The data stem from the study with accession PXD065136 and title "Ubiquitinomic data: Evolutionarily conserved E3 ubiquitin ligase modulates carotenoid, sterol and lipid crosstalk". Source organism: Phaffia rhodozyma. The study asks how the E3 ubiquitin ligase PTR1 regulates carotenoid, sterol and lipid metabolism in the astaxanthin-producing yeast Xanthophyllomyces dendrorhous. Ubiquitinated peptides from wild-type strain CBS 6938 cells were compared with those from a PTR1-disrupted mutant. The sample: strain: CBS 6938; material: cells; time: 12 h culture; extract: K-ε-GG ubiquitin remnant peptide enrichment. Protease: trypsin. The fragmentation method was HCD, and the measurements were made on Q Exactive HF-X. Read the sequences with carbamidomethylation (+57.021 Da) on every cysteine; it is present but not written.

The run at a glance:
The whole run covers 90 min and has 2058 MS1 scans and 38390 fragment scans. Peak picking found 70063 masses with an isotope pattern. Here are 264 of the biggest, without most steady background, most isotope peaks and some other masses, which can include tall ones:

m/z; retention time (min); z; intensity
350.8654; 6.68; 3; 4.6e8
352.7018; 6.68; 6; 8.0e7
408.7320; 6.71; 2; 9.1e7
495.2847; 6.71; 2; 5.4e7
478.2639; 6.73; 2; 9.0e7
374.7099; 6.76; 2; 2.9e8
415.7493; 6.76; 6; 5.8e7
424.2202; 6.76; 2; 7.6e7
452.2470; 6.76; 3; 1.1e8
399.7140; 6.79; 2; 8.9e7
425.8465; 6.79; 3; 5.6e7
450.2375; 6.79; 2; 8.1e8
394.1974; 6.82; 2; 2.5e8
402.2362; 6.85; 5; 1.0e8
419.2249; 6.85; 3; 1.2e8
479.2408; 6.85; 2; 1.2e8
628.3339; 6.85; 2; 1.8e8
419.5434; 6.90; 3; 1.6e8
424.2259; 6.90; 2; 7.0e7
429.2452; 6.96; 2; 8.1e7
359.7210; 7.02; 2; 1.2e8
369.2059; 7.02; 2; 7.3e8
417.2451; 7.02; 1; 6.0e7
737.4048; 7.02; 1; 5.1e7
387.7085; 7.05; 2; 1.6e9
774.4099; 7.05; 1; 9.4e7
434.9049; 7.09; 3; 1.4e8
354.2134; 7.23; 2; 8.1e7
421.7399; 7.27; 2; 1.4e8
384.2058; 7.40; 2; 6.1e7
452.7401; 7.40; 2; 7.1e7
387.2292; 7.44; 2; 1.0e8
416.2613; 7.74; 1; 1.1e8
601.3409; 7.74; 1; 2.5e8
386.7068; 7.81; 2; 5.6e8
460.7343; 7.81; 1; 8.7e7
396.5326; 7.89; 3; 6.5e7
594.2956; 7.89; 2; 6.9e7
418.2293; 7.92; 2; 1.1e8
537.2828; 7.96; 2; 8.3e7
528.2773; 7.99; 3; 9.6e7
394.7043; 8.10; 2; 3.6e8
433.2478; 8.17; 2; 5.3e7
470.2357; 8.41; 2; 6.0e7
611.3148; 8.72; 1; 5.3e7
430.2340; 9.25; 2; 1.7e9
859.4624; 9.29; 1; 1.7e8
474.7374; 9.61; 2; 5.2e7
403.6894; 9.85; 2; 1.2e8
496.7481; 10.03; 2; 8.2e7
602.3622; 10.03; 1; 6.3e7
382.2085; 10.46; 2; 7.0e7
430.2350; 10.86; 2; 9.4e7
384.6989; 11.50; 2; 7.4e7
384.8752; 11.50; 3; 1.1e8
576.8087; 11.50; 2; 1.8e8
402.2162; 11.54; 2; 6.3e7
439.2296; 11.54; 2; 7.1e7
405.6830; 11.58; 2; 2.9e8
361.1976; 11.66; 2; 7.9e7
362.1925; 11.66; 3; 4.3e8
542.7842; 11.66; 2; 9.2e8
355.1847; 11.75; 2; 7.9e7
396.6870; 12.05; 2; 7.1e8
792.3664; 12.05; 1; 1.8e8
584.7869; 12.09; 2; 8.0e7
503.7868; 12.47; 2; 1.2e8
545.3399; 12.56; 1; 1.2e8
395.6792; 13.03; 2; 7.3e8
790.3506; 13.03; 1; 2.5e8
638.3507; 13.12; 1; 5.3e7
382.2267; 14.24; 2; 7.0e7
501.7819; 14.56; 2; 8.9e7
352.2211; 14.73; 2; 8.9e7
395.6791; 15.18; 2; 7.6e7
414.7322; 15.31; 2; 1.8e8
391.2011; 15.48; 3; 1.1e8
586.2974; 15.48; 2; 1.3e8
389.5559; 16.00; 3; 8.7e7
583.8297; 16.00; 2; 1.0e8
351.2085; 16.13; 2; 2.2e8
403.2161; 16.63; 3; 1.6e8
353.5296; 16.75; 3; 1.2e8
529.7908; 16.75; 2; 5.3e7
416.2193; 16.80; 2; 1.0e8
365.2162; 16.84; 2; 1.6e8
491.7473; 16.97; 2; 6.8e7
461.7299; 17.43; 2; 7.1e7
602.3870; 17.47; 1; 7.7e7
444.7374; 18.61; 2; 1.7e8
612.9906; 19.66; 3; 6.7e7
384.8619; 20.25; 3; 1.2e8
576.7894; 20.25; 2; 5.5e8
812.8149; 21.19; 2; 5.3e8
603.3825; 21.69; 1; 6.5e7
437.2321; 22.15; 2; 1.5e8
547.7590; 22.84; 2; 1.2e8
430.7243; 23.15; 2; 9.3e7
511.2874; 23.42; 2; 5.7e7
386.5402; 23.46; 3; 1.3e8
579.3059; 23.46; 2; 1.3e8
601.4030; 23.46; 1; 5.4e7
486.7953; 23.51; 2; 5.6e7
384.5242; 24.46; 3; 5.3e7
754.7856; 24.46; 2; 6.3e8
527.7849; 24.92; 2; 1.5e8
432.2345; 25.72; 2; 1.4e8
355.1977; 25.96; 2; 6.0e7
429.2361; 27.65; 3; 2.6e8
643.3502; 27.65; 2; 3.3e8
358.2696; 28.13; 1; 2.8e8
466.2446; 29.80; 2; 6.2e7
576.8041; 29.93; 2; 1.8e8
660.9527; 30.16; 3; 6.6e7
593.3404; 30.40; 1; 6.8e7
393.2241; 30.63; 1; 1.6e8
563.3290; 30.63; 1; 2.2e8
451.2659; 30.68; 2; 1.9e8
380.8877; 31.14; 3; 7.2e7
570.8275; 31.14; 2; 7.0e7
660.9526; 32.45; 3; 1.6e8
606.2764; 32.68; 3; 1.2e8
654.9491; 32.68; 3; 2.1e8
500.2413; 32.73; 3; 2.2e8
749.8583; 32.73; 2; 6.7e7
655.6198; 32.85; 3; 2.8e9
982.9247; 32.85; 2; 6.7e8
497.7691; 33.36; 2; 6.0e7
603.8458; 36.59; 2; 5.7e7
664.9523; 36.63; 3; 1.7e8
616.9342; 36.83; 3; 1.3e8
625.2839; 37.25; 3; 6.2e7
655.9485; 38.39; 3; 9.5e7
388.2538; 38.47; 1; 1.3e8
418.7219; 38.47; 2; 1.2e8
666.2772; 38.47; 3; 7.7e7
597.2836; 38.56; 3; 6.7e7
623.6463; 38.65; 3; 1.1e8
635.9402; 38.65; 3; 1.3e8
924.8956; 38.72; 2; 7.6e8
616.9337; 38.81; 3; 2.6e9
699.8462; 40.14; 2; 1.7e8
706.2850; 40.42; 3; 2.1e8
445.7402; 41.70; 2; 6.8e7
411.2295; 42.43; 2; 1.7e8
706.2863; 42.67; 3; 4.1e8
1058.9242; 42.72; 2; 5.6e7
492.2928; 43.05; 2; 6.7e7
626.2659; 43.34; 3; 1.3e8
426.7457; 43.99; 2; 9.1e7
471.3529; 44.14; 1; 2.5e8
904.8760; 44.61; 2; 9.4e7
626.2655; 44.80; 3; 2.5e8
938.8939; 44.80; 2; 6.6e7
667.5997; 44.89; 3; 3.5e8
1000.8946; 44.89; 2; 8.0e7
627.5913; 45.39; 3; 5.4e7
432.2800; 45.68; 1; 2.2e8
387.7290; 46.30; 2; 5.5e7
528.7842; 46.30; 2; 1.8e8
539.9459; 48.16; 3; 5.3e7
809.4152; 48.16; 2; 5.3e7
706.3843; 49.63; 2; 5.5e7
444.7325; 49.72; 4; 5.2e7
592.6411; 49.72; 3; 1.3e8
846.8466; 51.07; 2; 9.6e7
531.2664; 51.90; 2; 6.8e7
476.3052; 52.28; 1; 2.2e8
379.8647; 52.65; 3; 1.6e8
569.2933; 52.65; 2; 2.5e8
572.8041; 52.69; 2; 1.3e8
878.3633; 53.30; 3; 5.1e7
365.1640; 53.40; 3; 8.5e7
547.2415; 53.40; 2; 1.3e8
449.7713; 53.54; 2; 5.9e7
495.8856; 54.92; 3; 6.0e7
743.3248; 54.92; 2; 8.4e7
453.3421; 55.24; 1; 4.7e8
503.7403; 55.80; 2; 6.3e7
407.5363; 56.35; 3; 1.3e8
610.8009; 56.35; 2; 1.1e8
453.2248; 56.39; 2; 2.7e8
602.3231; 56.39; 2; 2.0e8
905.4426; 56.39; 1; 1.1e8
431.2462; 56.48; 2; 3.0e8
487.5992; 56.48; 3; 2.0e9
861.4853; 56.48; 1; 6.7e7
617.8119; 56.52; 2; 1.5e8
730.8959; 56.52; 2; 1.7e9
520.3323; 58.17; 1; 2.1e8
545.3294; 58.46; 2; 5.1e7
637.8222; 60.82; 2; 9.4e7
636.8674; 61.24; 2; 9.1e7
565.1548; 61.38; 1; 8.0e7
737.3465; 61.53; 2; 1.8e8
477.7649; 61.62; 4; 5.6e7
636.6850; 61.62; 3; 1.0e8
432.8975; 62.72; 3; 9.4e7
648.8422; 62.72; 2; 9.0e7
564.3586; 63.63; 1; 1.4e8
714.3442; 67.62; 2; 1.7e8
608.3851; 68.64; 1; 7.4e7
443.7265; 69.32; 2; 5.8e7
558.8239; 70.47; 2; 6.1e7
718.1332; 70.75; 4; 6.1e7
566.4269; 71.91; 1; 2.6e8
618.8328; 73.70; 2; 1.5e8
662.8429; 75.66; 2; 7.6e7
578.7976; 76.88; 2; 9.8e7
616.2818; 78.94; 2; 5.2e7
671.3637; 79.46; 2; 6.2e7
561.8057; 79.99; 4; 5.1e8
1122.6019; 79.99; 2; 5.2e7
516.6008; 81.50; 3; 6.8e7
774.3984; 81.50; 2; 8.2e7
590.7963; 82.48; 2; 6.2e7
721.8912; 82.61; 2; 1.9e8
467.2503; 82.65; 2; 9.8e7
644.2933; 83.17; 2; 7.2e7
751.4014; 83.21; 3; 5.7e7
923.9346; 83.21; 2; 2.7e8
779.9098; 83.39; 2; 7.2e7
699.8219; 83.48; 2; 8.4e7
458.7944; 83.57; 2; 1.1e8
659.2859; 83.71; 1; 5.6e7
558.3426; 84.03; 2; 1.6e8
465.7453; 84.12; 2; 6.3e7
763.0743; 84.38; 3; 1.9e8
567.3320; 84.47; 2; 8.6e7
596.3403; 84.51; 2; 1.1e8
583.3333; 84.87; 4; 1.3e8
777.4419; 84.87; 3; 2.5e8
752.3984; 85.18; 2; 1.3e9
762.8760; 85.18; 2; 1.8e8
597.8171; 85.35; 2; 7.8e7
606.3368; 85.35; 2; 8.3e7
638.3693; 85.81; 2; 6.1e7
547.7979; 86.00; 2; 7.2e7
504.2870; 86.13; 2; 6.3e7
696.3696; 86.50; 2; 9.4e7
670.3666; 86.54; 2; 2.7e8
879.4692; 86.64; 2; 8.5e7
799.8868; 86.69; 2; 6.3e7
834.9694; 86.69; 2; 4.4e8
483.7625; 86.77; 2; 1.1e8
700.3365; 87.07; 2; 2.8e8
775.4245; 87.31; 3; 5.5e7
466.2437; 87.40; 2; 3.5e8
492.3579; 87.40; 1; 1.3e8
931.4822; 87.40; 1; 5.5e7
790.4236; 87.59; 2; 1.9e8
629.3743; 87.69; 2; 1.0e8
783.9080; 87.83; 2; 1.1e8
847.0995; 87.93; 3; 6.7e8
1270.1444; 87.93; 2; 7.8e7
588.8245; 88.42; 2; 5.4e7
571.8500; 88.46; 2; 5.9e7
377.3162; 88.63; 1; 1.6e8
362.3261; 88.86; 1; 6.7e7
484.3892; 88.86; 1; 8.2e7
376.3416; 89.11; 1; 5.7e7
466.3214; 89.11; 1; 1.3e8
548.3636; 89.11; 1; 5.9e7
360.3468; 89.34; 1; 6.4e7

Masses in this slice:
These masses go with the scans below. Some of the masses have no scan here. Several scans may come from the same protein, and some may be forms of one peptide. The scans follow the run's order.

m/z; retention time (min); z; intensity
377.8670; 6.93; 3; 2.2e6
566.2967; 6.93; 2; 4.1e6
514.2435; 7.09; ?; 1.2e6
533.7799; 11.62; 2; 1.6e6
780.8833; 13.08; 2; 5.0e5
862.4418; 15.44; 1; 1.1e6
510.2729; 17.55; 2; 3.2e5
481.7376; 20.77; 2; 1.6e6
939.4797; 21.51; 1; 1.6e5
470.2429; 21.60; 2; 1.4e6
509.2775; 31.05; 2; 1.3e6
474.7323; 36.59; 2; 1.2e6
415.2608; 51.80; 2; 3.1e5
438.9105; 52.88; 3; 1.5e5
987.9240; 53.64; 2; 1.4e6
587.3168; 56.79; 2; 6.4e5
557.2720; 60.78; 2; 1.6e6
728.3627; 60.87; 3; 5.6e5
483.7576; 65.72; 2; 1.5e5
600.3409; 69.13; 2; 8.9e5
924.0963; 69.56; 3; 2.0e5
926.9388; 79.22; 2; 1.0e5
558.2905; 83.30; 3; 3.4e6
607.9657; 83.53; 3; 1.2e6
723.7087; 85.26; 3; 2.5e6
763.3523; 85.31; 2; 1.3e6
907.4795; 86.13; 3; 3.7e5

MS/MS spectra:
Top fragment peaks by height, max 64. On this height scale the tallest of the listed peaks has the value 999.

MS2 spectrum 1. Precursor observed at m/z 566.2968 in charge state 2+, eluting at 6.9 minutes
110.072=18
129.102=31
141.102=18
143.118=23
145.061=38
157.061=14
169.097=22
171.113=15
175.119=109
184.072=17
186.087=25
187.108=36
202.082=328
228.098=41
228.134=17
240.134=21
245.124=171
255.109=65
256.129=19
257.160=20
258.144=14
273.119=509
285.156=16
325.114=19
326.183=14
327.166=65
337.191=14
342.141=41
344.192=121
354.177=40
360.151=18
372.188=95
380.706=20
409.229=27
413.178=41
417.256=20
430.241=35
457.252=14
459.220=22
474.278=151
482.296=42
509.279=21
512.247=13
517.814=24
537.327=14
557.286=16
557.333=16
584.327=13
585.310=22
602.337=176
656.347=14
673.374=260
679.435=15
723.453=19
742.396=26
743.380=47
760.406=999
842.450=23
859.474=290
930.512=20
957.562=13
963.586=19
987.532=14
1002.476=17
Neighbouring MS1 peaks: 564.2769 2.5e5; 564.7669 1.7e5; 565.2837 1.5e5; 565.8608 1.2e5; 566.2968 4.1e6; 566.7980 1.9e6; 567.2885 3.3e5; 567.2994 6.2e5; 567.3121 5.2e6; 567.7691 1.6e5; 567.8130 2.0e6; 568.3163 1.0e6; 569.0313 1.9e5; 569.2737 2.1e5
Peptide candidates:
1) SGGAVSAQGK[GG]R (prob. 99%)
From: riboflavin kinase (A0A0F7SJA8, Phaffia rhodozyma)
Fragment annotation:
760.406,y6
273.119,b4
202.082,b3
859.474,y7
673.374,y5
602.337,y4
245.124,a4
474.278,y3
344.192,a5
175.119,y1
372.188,b5
255.109,b4-H2O
743.380,y6-NH3
354.177,b5-H2O
145.061,b2
187.108,int(VS)
430.241,y7++
742.396,y6-H2O
186.087,int(QG)
143.118,int(AV-CO)
842.450,y7-NH3
169.097,int(VS-H2O)
585.310,y4-NH3
459.220,b6
240.134,int(AVS-H2O)
930.512,y8
417.256,y2
380.706,y6++
228.134,int(GAV)
184.072,b3-H2O
557.286,parent-H2O++
285.156,int(GGAV)
171.113,int(AV)
987.532,y9
258.144,int(AVS)
337.191,y5++
656.347,y5-NH3
457.252,y3-NH3
584.327,y4-H2O
512.247,b7-H2O

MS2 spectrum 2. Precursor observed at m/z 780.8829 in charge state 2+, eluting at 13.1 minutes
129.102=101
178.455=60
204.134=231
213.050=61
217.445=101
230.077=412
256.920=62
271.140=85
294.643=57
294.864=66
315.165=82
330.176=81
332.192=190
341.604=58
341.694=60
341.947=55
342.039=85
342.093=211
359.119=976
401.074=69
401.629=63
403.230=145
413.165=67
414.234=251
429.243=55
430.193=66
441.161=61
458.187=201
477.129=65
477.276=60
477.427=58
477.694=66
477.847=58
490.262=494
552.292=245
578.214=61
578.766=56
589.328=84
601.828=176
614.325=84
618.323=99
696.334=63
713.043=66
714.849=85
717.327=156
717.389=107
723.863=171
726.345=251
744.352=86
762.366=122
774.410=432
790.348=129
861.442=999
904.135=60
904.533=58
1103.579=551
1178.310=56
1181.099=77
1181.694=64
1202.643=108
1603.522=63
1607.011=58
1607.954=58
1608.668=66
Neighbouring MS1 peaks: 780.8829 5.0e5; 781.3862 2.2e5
Peptide candidates:
1) DNEVK[GG]SGGAVSAQGK (prob. 99%)
From: riboflavin kinase (A0A0F7SJA8, Phaffia rhodozyma)
Fragment annotation:
861.442,y10
359.119,b3
1103.579,y11
490.262,y5
774.410,y9
230.077,b2
552.292,y11++
204.134,y2
342.093,b3-NH3
458.187,b4
332.192,y3
601.828,y12++
403.230,y4
1202.643,y12
717.389,y8
129.102,y1-H2O
589.328,y6
315.165,y3-NH3
330.176,int(K[GG]S)
430.193,a4
441.161,b4-NH3
213.050,b2-NH3
429.243,int(VK[GG]S)

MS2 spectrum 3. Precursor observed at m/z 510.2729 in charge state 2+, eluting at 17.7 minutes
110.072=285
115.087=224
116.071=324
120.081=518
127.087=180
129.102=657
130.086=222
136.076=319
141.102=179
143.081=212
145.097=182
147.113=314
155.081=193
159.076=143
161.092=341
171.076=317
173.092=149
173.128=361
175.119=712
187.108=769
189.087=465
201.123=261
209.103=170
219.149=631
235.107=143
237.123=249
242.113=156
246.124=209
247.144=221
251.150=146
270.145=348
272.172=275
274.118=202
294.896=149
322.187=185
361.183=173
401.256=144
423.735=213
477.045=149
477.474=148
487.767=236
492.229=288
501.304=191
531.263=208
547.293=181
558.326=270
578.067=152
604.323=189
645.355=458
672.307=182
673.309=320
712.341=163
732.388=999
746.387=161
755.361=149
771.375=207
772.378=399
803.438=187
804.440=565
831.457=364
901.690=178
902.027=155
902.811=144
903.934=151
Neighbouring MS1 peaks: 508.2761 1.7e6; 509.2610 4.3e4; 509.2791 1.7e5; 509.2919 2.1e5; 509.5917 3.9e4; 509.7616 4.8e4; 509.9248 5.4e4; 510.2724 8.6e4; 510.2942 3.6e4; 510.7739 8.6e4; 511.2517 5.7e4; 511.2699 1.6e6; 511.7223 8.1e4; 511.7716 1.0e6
Peptide candidates:
1) STVSSGPGSIK (prob. 99%)
From: GATA-4/5/6 transcription factors (A0A0F7SGI8, Phaffia rhodozyma)
Fragment annotation:
732.388,y8
129.102,y1-H2O
189.087,b2
645.355,y7
831.457,y9
270.145,b3-H2O
161.092,a2
673.309,b8
171.076,b2-H2O
147.113,y1
558.326,y6
130.086,y1-NH3
501.304,y5
242.113,int(SGP)

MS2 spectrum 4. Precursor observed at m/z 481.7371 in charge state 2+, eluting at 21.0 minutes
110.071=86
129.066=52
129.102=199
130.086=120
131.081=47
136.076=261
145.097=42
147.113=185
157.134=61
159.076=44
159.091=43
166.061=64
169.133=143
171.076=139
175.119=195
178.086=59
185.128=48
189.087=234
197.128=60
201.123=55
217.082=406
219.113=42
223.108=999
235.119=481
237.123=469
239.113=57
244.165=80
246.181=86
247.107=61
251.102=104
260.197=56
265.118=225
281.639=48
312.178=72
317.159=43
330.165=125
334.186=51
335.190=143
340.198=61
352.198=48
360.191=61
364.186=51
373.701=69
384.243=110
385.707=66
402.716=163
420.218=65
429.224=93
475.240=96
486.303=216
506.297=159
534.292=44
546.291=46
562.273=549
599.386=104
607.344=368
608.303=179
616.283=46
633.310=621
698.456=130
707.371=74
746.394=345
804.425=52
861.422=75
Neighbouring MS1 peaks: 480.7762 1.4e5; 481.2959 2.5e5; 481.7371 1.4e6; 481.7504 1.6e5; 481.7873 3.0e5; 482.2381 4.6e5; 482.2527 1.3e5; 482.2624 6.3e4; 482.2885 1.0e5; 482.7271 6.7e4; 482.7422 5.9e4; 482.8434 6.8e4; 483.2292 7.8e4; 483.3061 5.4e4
Peptide candidates:
1) TDLASYHR (prob. 99%)
From: GATA-4/5/6 transcription factors (A0A0F7SGI8, Phaffia rhodozyma)
Fragment annotation:
633.310,y5
562.273,y4
217.082,b2
746.394,y6
136.076,imm Y
189.087,a2
175.119,y1
330.165,b3
475.240,y3
110.071,imm H
861.422,y7
312.178,y2
373.701,y6++
281.639,y4++
616.283,y5-NH3
317.159,y5++

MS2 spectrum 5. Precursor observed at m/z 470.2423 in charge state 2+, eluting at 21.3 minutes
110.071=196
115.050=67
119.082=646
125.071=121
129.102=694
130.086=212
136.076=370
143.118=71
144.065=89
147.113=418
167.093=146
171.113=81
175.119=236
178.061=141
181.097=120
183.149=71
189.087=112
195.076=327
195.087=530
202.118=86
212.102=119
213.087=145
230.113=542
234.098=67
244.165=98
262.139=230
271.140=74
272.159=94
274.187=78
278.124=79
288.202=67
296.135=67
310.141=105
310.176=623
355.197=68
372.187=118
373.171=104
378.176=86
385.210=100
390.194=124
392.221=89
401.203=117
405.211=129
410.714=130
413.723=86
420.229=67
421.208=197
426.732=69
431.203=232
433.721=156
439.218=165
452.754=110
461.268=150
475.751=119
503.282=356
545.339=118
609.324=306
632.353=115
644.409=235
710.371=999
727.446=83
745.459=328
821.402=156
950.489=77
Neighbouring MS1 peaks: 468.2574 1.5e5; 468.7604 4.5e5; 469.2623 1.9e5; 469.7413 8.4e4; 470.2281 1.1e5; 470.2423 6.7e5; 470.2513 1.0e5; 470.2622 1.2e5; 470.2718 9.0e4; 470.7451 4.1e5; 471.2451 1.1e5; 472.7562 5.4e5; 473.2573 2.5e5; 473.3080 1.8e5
Peptide candidates:
1) TQTGIEYK (prob. 99%)
From: FKBP-type peptidyl-prolyl cis-trans isomerase (A0A0F7SVN6, Phaffia rhodozyma)
Fragment annotation:
710.371,y6
129.102,y1-H2O
310.176,y2
230.113,b2
147.113,y1
136.076,imm Y
609.324,y5
130.086,y1-NH3
421.208,y3-H2O
439.218,y3
821.402,y7-NH3
213.087,b2-NH3
410.714,y7-H2O++
212.102,b2-H2O
401.203,int(TGIE)
272.159,int(TGI)
202.118,a2
Likely co-fragmented peptide: GHTVTGLVR [z=2] - y1 175.119, b2 195.087, y2 274.187, b3 296.135, y5 545.339, y6 644.409, y7 745.459

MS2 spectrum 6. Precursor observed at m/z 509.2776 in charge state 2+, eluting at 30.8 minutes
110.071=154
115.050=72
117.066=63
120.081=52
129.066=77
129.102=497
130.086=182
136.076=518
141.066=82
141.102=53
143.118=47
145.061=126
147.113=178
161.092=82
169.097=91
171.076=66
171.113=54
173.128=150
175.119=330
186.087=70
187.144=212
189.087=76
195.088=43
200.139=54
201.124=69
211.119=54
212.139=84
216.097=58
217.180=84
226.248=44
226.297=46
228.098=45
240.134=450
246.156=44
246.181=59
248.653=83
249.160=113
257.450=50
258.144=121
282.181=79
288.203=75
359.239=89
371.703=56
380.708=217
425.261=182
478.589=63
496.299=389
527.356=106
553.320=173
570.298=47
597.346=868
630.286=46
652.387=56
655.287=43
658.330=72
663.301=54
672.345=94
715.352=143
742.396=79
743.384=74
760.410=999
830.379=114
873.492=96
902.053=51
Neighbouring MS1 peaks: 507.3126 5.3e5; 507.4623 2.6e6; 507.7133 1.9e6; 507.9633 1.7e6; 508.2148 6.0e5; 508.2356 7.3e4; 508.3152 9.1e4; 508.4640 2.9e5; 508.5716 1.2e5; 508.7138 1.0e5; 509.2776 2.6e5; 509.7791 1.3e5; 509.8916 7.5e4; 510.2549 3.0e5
Peptide candidates:
1) GSIYTAHIR (prob. 99%)
From: riboflavin kinase (A0A0F7SJA8, Phaffia rhodozyma)
Fragment annotation:
760.410,y6
597.346,y5
136.076,imm Y
240.134,b3-H2O
496.299,y4
175.119,y1
380.708,y6++
425.261,y3
110.071,imm H
173.128,int(SI-CO)
145.061,b2
258.144,b3
873.492,y7
248.653,y4++
742.396,y6-H2O
288.203,y2
743.384,y6-NH3
201.124,int(SI)
117.066,a2
371.703,y6-H2O++

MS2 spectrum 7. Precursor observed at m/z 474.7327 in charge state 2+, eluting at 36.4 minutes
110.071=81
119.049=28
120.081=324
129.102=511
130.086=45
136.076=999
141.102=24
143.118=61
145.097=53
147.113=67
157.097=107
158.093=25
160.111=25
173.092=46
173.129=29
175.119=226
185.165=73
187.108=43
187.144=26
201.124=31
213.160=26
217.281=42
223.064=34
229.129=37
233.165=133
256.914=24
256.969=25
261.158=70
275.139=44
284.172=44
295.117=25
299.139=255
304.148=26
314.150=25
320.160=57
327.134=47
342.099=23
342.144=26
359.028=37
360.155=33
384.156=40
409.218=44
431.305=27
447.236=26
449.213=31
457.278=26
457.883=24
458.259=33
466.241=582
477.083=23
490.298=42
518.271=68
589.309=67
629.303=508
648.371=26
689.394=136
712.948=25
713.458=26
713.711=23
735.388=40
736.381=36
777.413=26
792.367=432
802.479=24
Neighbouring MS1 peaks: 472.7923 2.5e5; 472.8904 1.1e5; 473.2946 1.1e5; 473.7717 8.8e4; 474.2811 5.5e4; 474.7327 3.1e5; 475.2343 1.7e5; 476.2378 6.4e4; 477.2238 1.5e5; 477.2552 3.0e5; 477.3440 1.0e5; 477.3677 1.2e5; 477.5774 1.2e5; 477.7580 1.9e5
Peptide candidates:
1) GVYYGYAR (prob. 85%)
From: riboflavin kinase (A0A0F7SJA8, Phaffia rhodozyma)
Fragment annotation:
136.076,imm Y
466.241,y4
129.102,a2
629.303,y5
792.367,y6
299.139,int(YY-CO)
175.119,y1
157.097,b2
320.160,b3
327.134,int(YY)
409.218,y3
384.156,int(YYG)
229.129,y2-NH3
449.213,y4-NH3
158.093,y1-NH3

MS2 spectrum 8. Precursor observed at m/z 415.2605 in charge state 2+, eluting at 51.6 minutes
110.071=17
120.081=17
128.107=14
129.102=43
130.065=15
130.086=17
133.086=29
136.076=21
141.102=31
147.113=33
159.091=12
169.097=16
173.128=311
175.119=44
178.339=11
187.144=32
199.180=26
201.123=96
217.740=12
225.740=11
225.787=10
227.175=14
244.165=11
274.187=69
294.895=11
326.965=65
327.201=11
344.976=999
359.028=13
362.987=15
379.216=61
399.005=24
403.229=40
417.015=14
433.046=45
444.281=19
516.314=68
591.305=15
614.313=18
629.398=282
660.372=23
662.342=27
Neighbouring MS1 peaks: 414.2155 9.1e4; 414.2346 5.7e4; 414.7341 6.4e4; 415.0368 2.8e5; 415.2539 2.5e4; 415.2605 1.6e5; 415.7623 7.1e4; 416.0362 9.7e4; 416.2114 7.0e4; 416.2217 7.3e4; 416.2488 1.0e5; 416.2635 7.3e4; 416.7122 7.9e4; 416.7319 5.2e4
Peptide candidates:
1) TVLLEVR (prob. 90%)
From: GATA-4/5/6 transcription factors (A0A0F7SGI8, Phaffia rhodozyma)
Fragment annotation:
173.128,a2
629.398,y5
201.123,b2
274.187,y2
516.314,y4
175.119,y1
403.229,y3

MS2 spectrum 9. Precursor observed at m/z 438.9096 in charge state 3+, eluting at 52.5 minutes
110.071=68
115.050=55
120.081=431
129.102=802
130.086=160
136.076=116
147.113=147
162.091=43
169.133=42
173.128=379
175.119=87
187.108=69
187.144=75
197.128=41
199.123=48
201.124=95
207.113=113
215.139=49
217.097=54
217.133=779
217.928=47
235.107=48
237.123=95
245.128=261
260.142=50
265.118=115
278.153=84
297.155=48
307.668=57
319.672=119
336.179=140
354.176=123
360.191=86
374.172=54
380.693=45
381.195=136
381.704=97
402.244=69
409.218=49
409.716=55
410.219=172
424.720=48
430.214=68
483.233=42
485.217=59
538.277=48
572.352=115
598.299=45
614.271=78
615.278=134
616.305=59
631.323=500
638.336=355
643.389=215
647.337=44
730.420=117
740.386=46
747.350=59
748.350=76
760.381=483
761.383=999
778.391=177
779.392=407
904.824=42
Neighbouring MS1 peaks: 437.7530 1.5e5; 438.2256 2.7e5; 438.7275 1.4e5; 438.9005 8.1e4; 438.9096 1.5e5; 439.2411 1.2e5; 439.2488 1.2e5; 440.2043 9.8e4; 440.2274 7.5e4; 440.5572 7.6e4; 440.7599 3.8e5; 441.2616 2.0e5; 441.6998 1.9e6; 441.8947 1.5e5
Peptide candidates: none found

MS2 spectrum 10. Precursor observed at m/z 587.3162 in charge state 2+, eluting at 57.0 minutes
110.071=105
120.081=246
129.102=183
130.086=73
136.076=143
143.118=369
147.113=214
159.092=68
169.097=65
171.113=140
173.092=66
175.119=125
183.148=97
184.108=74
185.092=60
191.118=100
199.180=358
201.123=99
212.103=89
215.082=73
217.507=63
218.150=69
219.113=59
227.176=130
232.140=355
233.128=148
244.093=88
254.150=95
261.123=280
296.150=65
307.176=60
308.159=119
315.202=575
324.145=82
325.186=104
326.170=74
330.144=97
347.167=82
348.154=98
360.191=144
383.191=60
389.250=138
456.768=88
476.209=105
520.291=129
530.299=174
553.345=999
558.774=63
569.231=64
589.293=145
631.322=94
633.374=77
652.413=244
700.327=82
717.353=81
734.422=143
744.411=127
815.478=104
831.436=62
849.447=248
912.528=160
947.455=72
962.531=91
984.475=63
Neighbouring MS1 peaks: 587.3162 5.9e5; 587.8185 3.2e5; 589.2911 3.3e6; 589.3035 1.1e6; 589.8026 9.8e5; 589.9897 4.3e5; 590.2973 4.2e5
Peptide candidates:
1) NPLDTLMK[GG]K (prob. 99%)
From: riboflavin kinase (A0A0F7SJA8, Phaffia rhodozyma)
Fragment annotation:
849.447,y6
147.113,y1
129.102,y1-H2O
530.299,y8++
734.422,y5
389.250,y2
520.291,y3
308.159,b3-NH3
325.186,b3
962.531,y7
212.103,b2
633.374,y4
184.108,a2
130.086,y1-NH3
831.436,y6-H2O
307.176,b3-H2O

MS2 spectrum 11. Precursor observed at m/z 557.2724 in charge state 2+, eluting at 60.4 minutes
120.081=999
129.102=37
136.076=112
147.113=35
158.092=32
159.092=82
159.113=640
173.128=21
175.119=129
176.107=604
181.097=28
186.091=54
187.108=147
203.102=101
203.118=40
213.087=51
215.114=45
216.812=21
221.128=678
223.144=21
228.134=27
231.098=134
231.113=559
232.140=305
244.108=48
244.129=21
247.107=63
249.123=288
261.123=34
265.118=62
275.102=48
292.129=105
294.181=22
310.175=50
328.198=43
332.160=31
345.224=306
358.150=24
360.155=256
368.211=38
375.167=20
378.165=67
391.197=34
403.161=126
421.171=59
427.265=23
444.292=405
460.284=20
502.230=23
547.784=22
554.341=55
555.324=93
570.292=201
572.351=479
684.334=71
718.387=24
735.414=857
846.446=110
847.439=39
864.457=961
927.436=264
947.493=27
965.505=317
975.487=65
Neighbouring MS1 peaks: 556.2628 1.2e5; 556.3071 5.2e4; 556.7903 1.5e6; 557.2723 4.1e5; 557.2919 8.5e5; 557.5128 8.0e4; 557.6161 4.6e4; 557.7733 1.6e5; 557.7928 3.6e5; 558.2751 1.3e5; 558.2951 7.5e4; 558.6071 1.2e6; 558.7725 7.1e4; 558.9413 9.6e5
Peptide candidates:
1) SVGWNPYYK (prob. 80%)
From: riboflavin kinase (A0A0F7SJA8, Phaffia rhodozyma), if the peptide is right
Fragment annotation:
159.113,a2
927.436,y7
570.292,y4
187.108,b2
136.076,imm Y
159.092,imm W
684.334,y5
310.175,y2
129.102,y1-H2O
147.113,y1
244.129,b3

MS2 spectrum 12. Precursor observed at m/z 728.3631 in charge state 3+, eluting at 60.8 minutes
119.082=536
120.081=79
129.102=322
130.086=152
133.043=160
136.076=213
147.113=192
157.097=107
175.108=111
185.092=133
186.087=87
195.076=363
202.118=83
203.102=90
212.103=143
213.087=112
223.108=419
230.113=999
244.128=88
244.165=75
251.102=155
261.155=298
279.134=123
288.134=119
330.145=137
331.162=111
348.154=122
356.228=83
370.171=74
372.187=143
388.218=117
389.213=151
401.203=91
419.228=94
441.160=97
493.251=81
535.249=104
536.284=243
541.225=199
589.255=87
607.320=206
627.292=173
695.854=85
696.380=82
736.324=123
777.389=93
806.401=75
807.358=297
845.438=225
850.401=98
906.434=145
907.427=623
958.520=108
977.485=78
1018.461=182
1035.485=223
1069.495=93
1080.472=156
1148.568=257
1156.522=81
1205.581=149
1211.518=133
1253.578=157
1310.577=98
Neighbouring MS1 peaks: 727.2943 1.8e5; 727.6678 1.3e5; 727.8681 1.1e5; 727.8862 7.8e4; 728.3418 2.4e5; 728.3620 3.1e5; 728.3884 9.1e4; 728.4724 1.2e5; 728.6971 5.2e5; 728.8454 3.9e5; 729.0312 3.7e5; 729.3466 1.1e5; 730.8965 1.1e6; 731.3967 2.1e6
Peptide candidates:
1) TQTGIEYK[GG]LQGNEAFQNK (prob. 99%)
From: FKBP-type peptidyl-prolyl cis-trans isomerase (A0A0F7SVN6, Phaffia rhodozyma)
Fragment annotation:
230.113,b2
907.427,y8
129.102,y1-H2O
261.155,y2
1148.568,y10
536.284,y4
1035.485,y9
136.076,imm Y
607.320,y5
147.113,y1
1018.461,y9-NH3
130.086,y1-NH3
389.213,y3
372.187,y3-NH3
212.103,b2-H2O
330.145,int(EAF-H2O)
348.154,int(EAF)
213.087,b2-NH3
331.162,b3
535.249,int(EYK[GG])
850.401,y7
777.389,y12++
401.203,int(TGIE)
244.128,y2-NH3
186.087,int(QG)
695.854,y11++
202.118,a2
356.228,int(K[GG]L)
120.081,imm F
977.485,y16++
370.171,b4-H2O

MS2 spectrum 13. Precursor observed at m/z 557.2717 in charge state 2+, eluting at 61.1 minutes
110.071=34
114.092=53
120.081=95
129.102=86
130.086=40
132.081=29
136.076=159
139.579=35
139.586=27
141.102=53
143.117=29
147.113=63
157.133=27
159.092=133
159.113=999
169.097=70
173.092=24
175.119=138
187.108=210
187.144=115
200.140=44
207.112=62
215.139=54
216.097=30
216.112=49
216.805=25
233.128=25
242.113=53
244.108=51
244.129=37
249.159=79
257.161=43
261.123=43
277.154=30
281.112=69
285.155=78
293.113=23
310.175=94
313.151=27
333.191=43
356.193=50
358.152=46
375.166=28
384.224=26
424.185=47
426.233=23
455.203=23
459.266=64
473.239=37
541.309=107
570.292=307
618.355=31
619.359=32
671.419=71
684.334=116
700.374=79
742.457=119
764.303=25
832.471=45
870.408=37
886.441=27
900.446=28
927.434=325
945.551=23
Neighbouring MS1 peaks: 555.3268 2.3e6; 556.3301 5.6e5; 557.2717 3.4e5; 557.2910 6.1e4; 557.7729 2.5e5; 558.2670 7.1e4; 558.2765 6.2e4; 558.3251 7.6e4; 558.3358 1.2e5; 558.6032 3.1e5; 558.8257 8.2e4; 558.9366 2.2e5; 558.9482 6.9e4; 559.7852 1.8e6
Peptide candidates:
1) SVGWNPYYK (prob. 99%)
From: riboflavin kinase (A0A0F7SJA8, Phaffia rhodozyma)
Fragment annotation:
159.113,a2
927.434,y7
570.292,y4
187.108,b2
136.076,imm Y
159.092,imm W
684.334,y5
310.175,y2
129.102,y1-H2O
169.097,b2-H2O
147.113,y1
244.108,int(GW)
216.112,int(GW-CO)
424.185,int(PYY)
358.152,int(GWN)
261.123,int(PY)
130.086,y1-NH3
870.408,y6
473.239,y3
244.129,b3
375.166,int(NPY)
233.128,int(PY-CO)
455.203,int(GWNP)

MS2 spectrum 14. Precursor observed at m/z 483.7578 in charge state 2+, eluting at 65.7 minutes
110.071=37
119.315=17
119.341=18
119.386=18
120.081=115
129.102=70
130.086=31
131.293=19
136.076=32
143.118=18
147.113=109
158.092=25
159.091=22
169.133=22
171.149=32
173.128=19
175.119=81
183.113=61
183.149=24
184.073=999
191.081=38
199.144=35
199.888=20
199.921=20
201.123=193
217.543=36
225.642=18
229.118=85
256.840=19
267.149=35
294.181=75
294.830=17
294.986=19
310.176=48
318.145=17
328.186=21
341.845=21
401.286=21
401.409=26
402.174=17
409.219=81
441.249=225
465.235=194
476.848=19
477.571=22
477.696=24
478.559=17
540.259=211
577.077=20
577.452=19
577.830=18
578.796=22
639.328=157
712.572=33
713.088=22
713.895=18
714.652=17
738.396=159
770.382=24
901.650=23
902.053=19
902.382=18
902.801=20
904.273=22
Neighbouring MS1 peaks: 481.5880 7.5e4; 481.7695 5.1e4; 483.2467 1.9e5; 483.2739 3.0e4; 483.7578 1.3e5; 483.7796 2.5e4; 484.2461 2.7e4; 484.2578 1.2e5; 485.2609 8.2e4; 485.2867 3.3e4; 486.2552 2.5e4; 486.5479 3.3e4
Peptide candidates:
1) EVVVMSFR (prob. 99%)
From: riboflavin kinase (A0A0F7SJA8, Phaffia rhodozyma)
Fragment annotation:
540.259,y4
201.123,a2
738.396,y6
639.328,y5
120.081,imm F
229.118,b2
409.219,y3
175.119,y1
310.176,b3-H2O
158.092,y1-NH3
328.186,b3

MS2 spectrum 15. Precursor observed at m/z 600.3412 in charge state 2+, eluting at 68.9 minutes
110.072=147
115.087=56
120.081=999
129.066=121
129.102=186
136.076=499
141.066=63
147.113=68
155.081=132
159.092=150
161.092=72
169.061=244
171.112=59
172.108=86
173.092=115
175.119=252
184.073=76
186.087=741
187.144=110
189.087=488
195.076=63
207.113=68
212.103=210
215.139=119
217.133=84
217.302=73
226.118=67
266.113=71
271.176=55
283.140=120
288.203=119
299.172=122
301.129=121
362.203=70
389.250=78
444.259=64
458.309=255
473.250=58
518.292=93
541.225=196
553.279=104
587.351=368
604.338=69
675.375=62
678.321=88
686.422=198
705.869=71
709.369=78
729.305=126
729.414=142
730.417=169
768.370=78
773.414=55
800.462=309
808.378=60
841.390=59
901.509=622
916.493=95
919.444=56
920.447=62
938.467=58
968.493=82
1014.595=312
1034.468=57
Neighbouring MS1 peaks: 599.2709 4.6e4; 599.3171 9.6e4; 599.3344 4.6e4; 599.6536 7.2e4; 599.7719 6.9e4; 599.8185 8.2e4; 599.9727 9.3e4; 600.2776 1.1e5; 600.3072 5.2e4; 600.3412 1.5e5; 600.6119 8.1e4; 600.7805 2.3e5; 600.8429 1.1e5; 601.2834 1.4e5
Peptide candidates:
1) GQLTNVEGIIR (prob. 99%)
From: riboflavin kinase (A0A0F7SJA8, Phaffia rhodozyma)
Fragment annotation:
186.087,b2
901.509,y8
587.351,y5
1014.595,y9
800.462,y7
458.309,y4
175.119,y1
169.061,b2-NH3
686.422,y6
299.172,b3
288.203,y2
271.176,a3

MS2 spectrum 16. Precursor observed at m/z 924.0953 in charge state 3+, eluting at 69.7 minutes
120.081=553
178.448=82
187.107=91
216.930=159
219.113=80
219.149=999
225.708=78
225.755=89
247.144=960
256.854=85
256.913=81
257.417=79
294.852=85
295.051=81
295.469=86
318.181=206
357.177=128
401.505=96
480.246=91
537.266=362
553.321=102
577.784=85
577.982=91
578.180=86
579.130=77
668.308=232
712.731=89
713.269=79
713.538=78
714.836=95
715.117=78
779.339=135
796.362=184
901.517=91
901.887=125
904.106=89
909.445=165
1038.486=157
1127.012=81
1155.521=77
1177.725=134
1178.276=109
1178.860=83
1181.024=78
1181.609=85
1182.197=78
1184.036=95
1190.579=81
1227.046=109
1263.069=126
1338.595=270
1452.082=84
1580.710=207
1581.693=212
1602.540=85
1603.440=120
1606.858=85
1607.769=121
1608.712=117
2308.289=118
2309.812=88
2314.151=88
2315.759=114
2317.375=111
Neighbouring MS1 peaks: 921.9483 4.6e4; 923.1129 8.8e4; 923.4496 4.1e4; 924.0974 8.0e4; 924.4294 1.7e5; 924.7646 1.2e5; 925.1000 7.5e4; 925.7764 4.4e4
Peptide candidates:
1) VFASGGGGDSLK[GG]GGGAGGGEEIQMGGFEK (prob. 90%)
From: riboflavin kinase (A0A0F7SJA8, Phaffia rhodozyma)
Fragment annotation:
219.149,a2
247.144,b2
120.081,imm F
537.266,y5
1338.595,y13
668.308,y6
1580.710,y17
318.181,b3
796.362,y7
909.445,y8
1038.486,y9
779.339,y7-NH3
1227.046,y26++
480.246,y4
1190.579,b12
219.113,int(FA)

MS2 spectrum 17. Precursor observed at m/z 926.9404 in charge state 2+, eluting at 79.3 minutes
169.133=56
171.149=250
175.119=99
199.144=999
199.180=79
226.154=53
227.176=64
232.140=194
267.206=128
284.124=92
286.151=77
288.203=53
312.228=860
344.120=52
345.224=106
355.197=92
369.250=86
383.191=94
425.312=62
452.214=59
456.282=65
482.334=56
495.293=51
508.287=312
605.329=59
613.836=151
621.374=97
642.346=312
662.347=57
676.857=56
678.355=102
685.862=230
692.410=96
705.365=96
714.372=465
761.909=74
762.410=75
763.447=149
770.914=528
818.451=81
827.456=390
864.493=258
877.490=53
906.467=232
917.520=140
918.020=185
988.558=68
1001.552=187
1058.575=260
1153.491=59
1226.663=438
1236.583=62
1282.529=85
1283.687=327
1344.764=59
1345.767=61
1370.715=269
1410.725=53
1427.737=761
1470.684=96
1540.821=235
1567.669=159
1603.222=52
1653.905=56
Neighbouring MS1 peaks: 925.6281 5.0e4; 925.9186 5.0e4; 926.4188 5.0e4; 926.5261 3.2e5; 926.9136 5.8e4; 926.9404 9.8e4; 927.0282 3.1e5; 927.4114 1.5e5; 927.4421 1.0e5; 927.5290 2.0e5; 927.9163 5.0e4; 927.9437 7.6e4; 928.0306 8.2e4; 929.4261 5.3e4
Peptide candidates:
1) [Acetyl]-SGPVSFNTDPFGSEK[GG]K (prob. 55%)
2) [Acetyl]-SGPVSFNTDPFGSEKK[GG] (prob. 35%)
From: Glycoside hydrolase, family 16 (A0A0F7SR47, Phaffia rhodozyma)
Fragment annotation, taking the likeliest candidate:
906.467,y7
1470.684,y12
383.191,b4
355.197,a4
284.124,b3
1236.583,y10
605.329,y4
452.214,b5-H2O
662.347,y5
Likely co-fragmented peptide: VVIIGSGPAGHTAAIYLGR [z=2] - y1 175.119, b2 199.144, y2 232.140, b3 312.228, y3 345.224, b4 425.312, b5 482.334, y4 508.287, y5 621.374, y6 692.410, y7 763.447, y8 864.493, b11 988.558, y9 1001.552, y10 1058.575, y12 1226.663, y13 1283.687, b15 1344.764, y14 1370.715, y15 1427.737, y16 1540.821, y17 1653.905

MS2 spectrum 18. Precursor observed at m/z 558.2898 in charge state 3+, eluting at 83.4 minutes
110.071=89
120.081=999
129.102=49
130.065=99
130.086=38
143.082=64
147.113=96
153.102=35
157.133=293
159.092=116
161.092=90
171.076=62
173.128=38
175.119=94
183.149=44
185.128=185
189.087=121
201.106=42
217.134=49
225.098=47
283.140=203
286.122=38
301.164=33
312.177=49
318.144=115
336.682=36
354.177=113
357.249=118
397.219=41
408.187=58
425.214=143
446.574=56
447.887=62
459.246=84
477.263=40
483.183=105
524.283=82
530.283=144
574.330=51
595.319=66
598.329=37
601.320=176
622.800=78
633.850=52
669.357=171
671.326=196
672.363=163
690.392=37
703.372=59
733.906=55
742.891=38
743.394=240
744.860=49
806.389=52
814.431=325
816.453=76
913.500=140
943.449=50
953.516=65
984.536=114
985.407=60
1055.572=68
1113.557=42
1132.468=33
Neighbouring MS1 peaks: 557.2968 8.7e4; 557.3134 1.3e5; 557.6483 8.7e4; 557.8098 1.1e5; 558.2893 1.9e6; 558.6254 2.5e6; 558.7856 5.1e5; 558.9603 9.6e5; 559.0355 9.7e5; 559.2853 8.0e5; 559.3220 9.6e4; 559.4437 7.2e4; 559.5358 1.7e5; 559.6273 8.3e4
Peptide candidates:
1) TSFPGQAAVAAAAAFHR (prob. 99%)
From: GATA-4/5/6 transcription factors (A0A0F7SGI8, Phaffia rhodozyma)
Fragment annotation:
120.081,imm F
814.431,y8
743.394,y7
283.140,int(PGQ)
601.320,y5
669.357,y14++
672.363,y6
530.283,y4
425.214,int(PGQAA)
913.500,y9
189.087,b2
318.144,b3-H2O
984.536,y10
354.177,int(PGQA)
175.119,y1
161.092,a2
110.071,imm H
459.246,y3
524.283,int(PGQAAV)
1055.572,y11
143.082,int(AA)
171.076,b2-H2O
446.574,y14+++
312.177,y2
742.891,y15++
336.682,y6++
301.164,y5++

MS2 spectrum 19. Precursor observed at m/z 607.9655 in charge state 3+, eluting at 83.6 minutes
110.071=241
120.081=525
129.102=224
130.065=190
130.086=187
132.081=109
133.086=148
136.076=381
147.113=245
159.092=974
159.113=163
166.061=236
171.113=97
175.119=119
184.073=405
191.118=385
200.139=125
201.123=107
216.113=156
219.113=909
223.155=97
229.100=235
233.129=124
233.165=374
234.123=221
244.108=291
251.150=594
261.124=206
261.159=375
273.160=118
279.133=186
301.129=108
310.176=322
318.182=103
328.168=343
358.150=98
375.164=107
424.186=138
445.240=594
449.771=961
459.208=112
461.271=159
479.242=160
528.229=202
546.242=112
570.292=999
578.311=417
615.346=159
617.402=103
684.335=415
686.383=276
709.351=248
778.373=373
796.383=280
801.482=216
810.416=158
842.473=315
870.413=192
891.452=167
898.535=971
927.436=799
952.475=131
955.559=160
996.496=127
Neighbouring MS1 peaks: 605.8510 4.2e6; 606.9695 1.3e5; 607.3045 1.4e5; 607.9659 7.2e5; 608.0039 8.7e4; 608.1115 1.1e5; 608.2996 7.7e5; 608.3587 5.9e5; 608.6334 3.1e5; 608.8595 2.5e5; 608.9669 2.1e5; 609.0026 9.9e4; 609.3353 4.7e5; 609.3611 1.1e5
Compared with scan 13, the neutral mass is about 708.35 Da heavier. The peaks in common include scan 13's y1, y2, y4, y5, y6 and y7. Moved by the same mass: scan 13's b3 to 952.475 (b9 here).
Peptide candidates:
1) IHPMVMSVGWNPYYK (prob. 99%)
From: riboflavin kinase (A0A0F7SJA8, Phaffia rhodozyma)
Fragment annotation:
570.292,y4
159.092,imm W
927.436,y7
251.150,b2
578.311,b5
684.335,y5
136.076,imm Y
778.373,b7-H2O
328.168,int(PMV)
310.176,y2
796.383,b7
709.351,b6
147.113,y1
110.071,imm H
129.102,y1-H2O
870.413,y6
130.086,y1-NH3
479.242,b4
424.186,int(PYY)
952.475,b9
459.208,int(PMVM)
546.242,int(PMVMS)
375.164,int(NPY)
358.150,int(GWN)
223.155,a2

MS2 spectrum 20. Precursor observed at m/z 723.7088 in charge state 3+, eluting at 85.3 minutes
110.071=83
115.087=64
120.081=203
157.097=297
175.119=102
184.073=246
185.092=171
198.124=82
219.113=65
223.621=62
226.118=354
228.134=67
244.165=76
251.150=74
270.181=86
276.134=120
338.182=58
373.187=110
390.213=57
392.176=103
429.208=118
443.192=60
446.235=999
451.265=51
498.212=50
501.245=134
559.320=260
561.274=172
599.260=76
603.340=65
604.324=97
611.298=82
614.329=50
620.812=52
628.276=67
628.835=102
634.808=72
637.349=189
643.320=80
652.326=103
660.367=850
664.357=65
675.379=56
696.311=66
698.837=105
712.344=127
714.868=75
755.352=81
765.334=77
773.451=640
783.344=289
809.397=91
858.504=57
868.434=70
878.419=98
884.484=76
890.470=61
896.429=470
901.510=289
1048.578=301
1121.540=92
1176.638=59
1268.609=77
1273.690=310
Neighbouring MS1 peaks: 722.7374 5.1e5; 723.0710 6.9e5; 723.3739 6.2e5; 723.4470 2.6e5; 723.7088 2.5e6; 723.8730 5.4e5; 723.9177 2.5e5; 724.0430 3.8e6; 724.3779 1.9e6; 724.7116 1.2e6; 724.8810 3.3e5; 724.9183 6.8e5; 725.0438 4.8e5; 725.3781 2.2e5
Peptide candidates:
1) SPTCSIHIPQFQLTIPSSR (prob. 99%)
From: riboflavin kinase (A0A0F7SJA8, Phaffia rhodozyma)
Fragment annotation:
446.235,y4
660.367,y6
773.451,y7
896.429,b8
226.118,int(PQ)
1273.690,y11
1048.578,y9
157.097,a2
783.344,b7
901.510,y8
559.320,y5
120.081,imm F
637.349,y11++
561.274,b10++
185.092,b2
501.245,int(PQFQ)
276.134,int(QF)
429.208,y4-NH3
373.187,int(PQF)
698.837,b12++
392.176,b7++
628.835,y11-NH3++
175.119,y1
878.419,b8-H2O
1121.540,b10
110.071,imm H
198.124,int(PQ-CO)
755.352,a7
765.334,b7-H2O
1268.609,b11
884.484,y8-NH3
251.150,int(IH)
634.808,b11++
868.434,a8
628.276,b6-H2O
696.311,int(PTCSIH)
223.621,y4++
1176.638,y10
338.182,int(SIH)
451.265,int(SIHI)
498.212,int(CSIH)
614.329,int(PQFQL)

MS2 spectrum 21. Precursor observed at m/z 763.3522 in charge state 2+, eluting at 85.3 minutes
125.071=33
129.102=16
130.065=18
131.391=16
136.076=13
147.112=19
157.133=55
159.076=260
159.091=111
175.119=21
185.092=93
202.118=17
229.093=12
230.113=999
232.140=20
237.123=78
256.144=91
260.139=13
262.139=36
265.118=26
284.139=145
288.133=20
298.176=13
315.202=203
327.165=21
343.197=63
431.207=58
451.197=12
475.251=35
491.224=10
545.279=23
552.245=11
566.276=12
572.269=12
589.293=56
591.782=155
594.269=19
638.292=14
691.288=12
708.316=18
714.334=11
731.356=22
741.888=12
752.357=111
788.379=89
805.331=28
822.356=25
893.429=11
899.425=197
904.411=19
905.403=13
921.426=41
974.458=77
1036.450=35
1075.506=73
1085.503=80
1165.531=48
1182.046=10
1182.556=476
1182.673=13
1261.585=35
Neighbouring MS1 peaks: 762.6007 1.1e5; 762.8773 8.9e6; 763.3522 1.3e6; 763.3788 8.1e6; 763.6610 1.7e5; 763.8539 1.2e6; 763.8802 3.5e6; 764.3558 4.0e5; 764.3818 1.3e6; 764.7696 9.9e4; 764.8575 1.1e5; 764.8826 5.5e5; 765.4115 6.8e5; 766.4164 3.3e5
Peptide candidates:
1) TYWTWGWNQQR (prob. 90%)
From: Glycoside hydrolase, family 16 (A0A0F7SR47, Phaffia rhodozyma)
Fragment annotation:
159.091,imm W
788.379,y6
237.123,a2
974.458,y7
1075.506,y8
1261.585,y9
265.118,b2
545.279,y4
731.356,y5
175.119,y1
136.076,imm Y
451.197,b3
714.334,y5-NH3
552.245,b4
Likely co-fragmented peptide: TGAIPWFYNNVDK [z=2] - y1 147.112, b2 159.076, b3 230.113, y2 262.139, b4 343.197, y4 475.251, y5 589.293, y6 752.357, y7 899.425, y8 1085.503, y9 1182.556

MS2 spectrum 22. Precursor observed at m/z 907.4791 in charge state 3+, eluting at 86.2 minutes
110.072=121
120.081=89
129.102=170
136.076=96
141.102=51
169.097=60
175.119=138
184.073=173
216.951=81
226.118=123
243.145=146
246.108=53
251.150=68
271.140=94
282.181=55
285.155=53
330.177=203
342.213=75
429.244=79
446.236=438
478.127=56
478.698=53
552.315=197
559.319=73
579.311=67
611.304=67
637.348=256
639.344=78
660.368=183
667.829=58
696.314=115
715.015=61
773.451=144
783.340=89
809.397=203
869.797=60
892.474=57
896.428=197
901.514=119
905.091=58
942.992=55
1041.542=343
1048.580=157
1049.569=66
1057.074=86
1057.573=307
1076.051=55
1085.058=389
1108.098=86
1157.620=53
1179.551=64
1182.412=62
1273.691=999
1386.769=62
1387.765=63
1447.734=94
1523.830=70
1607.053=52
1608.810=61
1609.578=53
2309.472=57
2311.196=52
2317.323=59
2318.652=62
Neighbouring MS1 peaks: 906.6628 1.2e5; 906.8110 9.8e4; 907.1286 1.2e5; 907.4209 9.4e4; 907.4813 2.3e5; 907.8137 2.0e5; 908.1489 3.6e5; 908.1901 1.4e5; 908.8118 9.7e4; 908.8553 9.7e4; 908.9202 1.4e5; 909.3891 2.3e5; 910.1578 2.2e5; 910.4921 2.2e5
Relative to scan 20, the neutral mass is about 551.31 Da heavier. Shared peaks include scan 20's y4, y5, y6, y7, y8, y9, y11 and y11++. Shifted by that mass, divided by the ion's charge: scan 20's b7++ to 667.829 (b11++ here), b8 to 1447.734 (b12 here).
Peptide candidates:
1) [Gln->pyro-Glu]-QVVK[GG]SPTCSIHIPQFQLTIPSSR (prob. 99%)
From: riboflavin kinase (A0A0F7SJA8, Phaffia rhodozyma)
Fragment annotation:
1273.691,y11
446.236,y4
1085.058,y19++
1041.542,y18++
637.348,y11++
330.177,int(K[GG]S)
552.315,b4
660.368,y6
1048.580,y9
773.451,y7
175.119,y1
226.118,int(PQ)
110.072,imm H
901.514,y8
696.314,int(PTCSIH)
1447.734,b12
120.081,imm F
429.244,int(VK[GG]S)
639.344,b5
342.213,int(VK[GG])
559.319,y5
1523.830,y13
251.150,int(IH)
1387.765,y12 isotope
1386.769,y12
667.829,b11++
282.181,a3
1076.051,y19-H2O++

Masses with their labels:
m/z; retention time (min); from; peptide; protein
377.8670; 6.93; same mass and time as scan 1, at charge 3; SGGAVSAQGK[GG]R; riboflavin kinase (A0A0F7SJA8)
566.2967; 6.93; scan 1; SGGAVSAQGK[GG]R; riboflavin kinase (A0A0F7SJA8)
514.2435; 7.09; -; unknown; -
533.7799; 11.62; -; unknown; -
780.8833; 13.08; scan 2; DNEVK[GG]SGGAVSAQGK; riboflavin kinase (A0A0F7SJA8)
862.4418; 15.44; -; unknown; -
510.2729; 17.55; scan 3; STVSSGPGSIK; GATA-4/5/6 transcription factors (A0A0F7SGI8)
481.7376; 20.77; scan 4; TDLASYHR; GATA-4/5/6 transcription factors (A0A0F7SGI8)
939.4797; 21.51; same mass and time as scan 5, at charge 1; TQTGIEYK; FKBP-type peptidyl-prolyl cis-trans isomerase (A0A0F7SVN6)
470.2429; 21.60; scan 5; TQTGIEYK; FKBP-type peptidyl-prolyl cis-trans isomerase (A0A0F7SVN6)
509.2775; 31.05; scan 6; GSIYTAHIR; riboflavin kinase (A0A0F7SJA8)
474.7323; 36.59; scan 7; GVYYGYAR; riboflavin kinase (A0A0F7SJA8)
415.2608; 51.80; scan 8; TVLLEVR; GATA-4/5/6 transcription factors (A0A0F7SGI8)
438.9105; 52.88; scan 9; unknown; -
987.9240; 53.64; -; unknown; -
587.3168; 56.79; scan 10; NPLDTLMK[GG]K; riboflavin kinase (A0A0F7SJA8)
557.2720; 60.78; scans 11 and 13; SVGWNPYYK; riboflavin kinase (A0A0F7SJA8)
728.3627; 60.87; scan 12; TQTGIEYK[GG]LQGNEAFQNK; FKBP-type peptidyl-prolyl cis-trans isomerase (A0A0F7SVN6)
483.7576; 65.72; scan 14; EVVVMSFR; riboflavin kinase (A0A0F7SJA8)
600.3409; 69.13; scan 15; GQLTNVEGIIR; riboflavin kinase (A0A0F7SJA8)
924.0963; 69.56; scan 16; VFASGGGGDSLK[GG]GGGAGGGEEIQMGGFEK; riboflavin kinase (A0A0F7SJA8)
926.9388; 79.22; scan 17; [Acetyl]-SGPVSFNTDPFGSEK[GG]K (site uncertain); Glycoside hydrolase, family 16 (A0A0F7SR47)
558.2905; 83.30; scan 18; TSFPGQAAVAAAAAFHR; GATA-4/5/6 transcription factors (A0A0F7SGI8)
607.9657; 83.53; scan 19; IHPMVMSVGWNPYYK; riboflavin kinase (A0A0F7SJA8)
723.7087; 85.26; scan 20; SPTCSIHIPQFQLTIPSSR; riboflavin kinase (A0A0F7SJA8)
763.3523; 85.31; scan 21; TYWTWGWNQQR; Glycoside hydrolase, family 16 (A0A0F7SR47)
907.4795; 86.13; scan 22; [Gln->pyro-Glu]-QVVK[GG]SPTCSIHIPQFQLTIPSSR; riboflavin kinase (A0A0F7SJA8)

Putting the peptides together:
- Scans 1, 2, 6, 7, 10, 13, 14, 15, 16, 19, 20 and 22: 12 peptides of riboflavin kinase (A0A0F7SJA8, Phaffia rhodozyma). These scans cover residues 78-85, 113-127, 333-340, 361-369, 377-410, 590-598, 621-636 and 695-723 of its 816 residues. Scan 11 may belong here too.
- Scans 3, 4, 8 and 18: 4 peptides of GATA-4/5/6 transcription factors (A0A0F7SGI8, Phaffia rhodozyma). These scans cover residues 162-169, 233-239, 348-364 and 418-428 of its 619 residues.
- Scans 5 and 12: 2 peptides of FKBP-type peptidyl-prolyl cis-trans isomerase (A0A0F7SVN6, Phaffia rhodozyma). These scans cover residues 70-87 of its 245 residues.
- Scans 17 and 21: 2 peptides of Glycoside hydrolase, family 16 (A0A0F7SR47, Phaffia rhodozyma). These scans cover residues 2-17 and 364-374 of its 518 residues.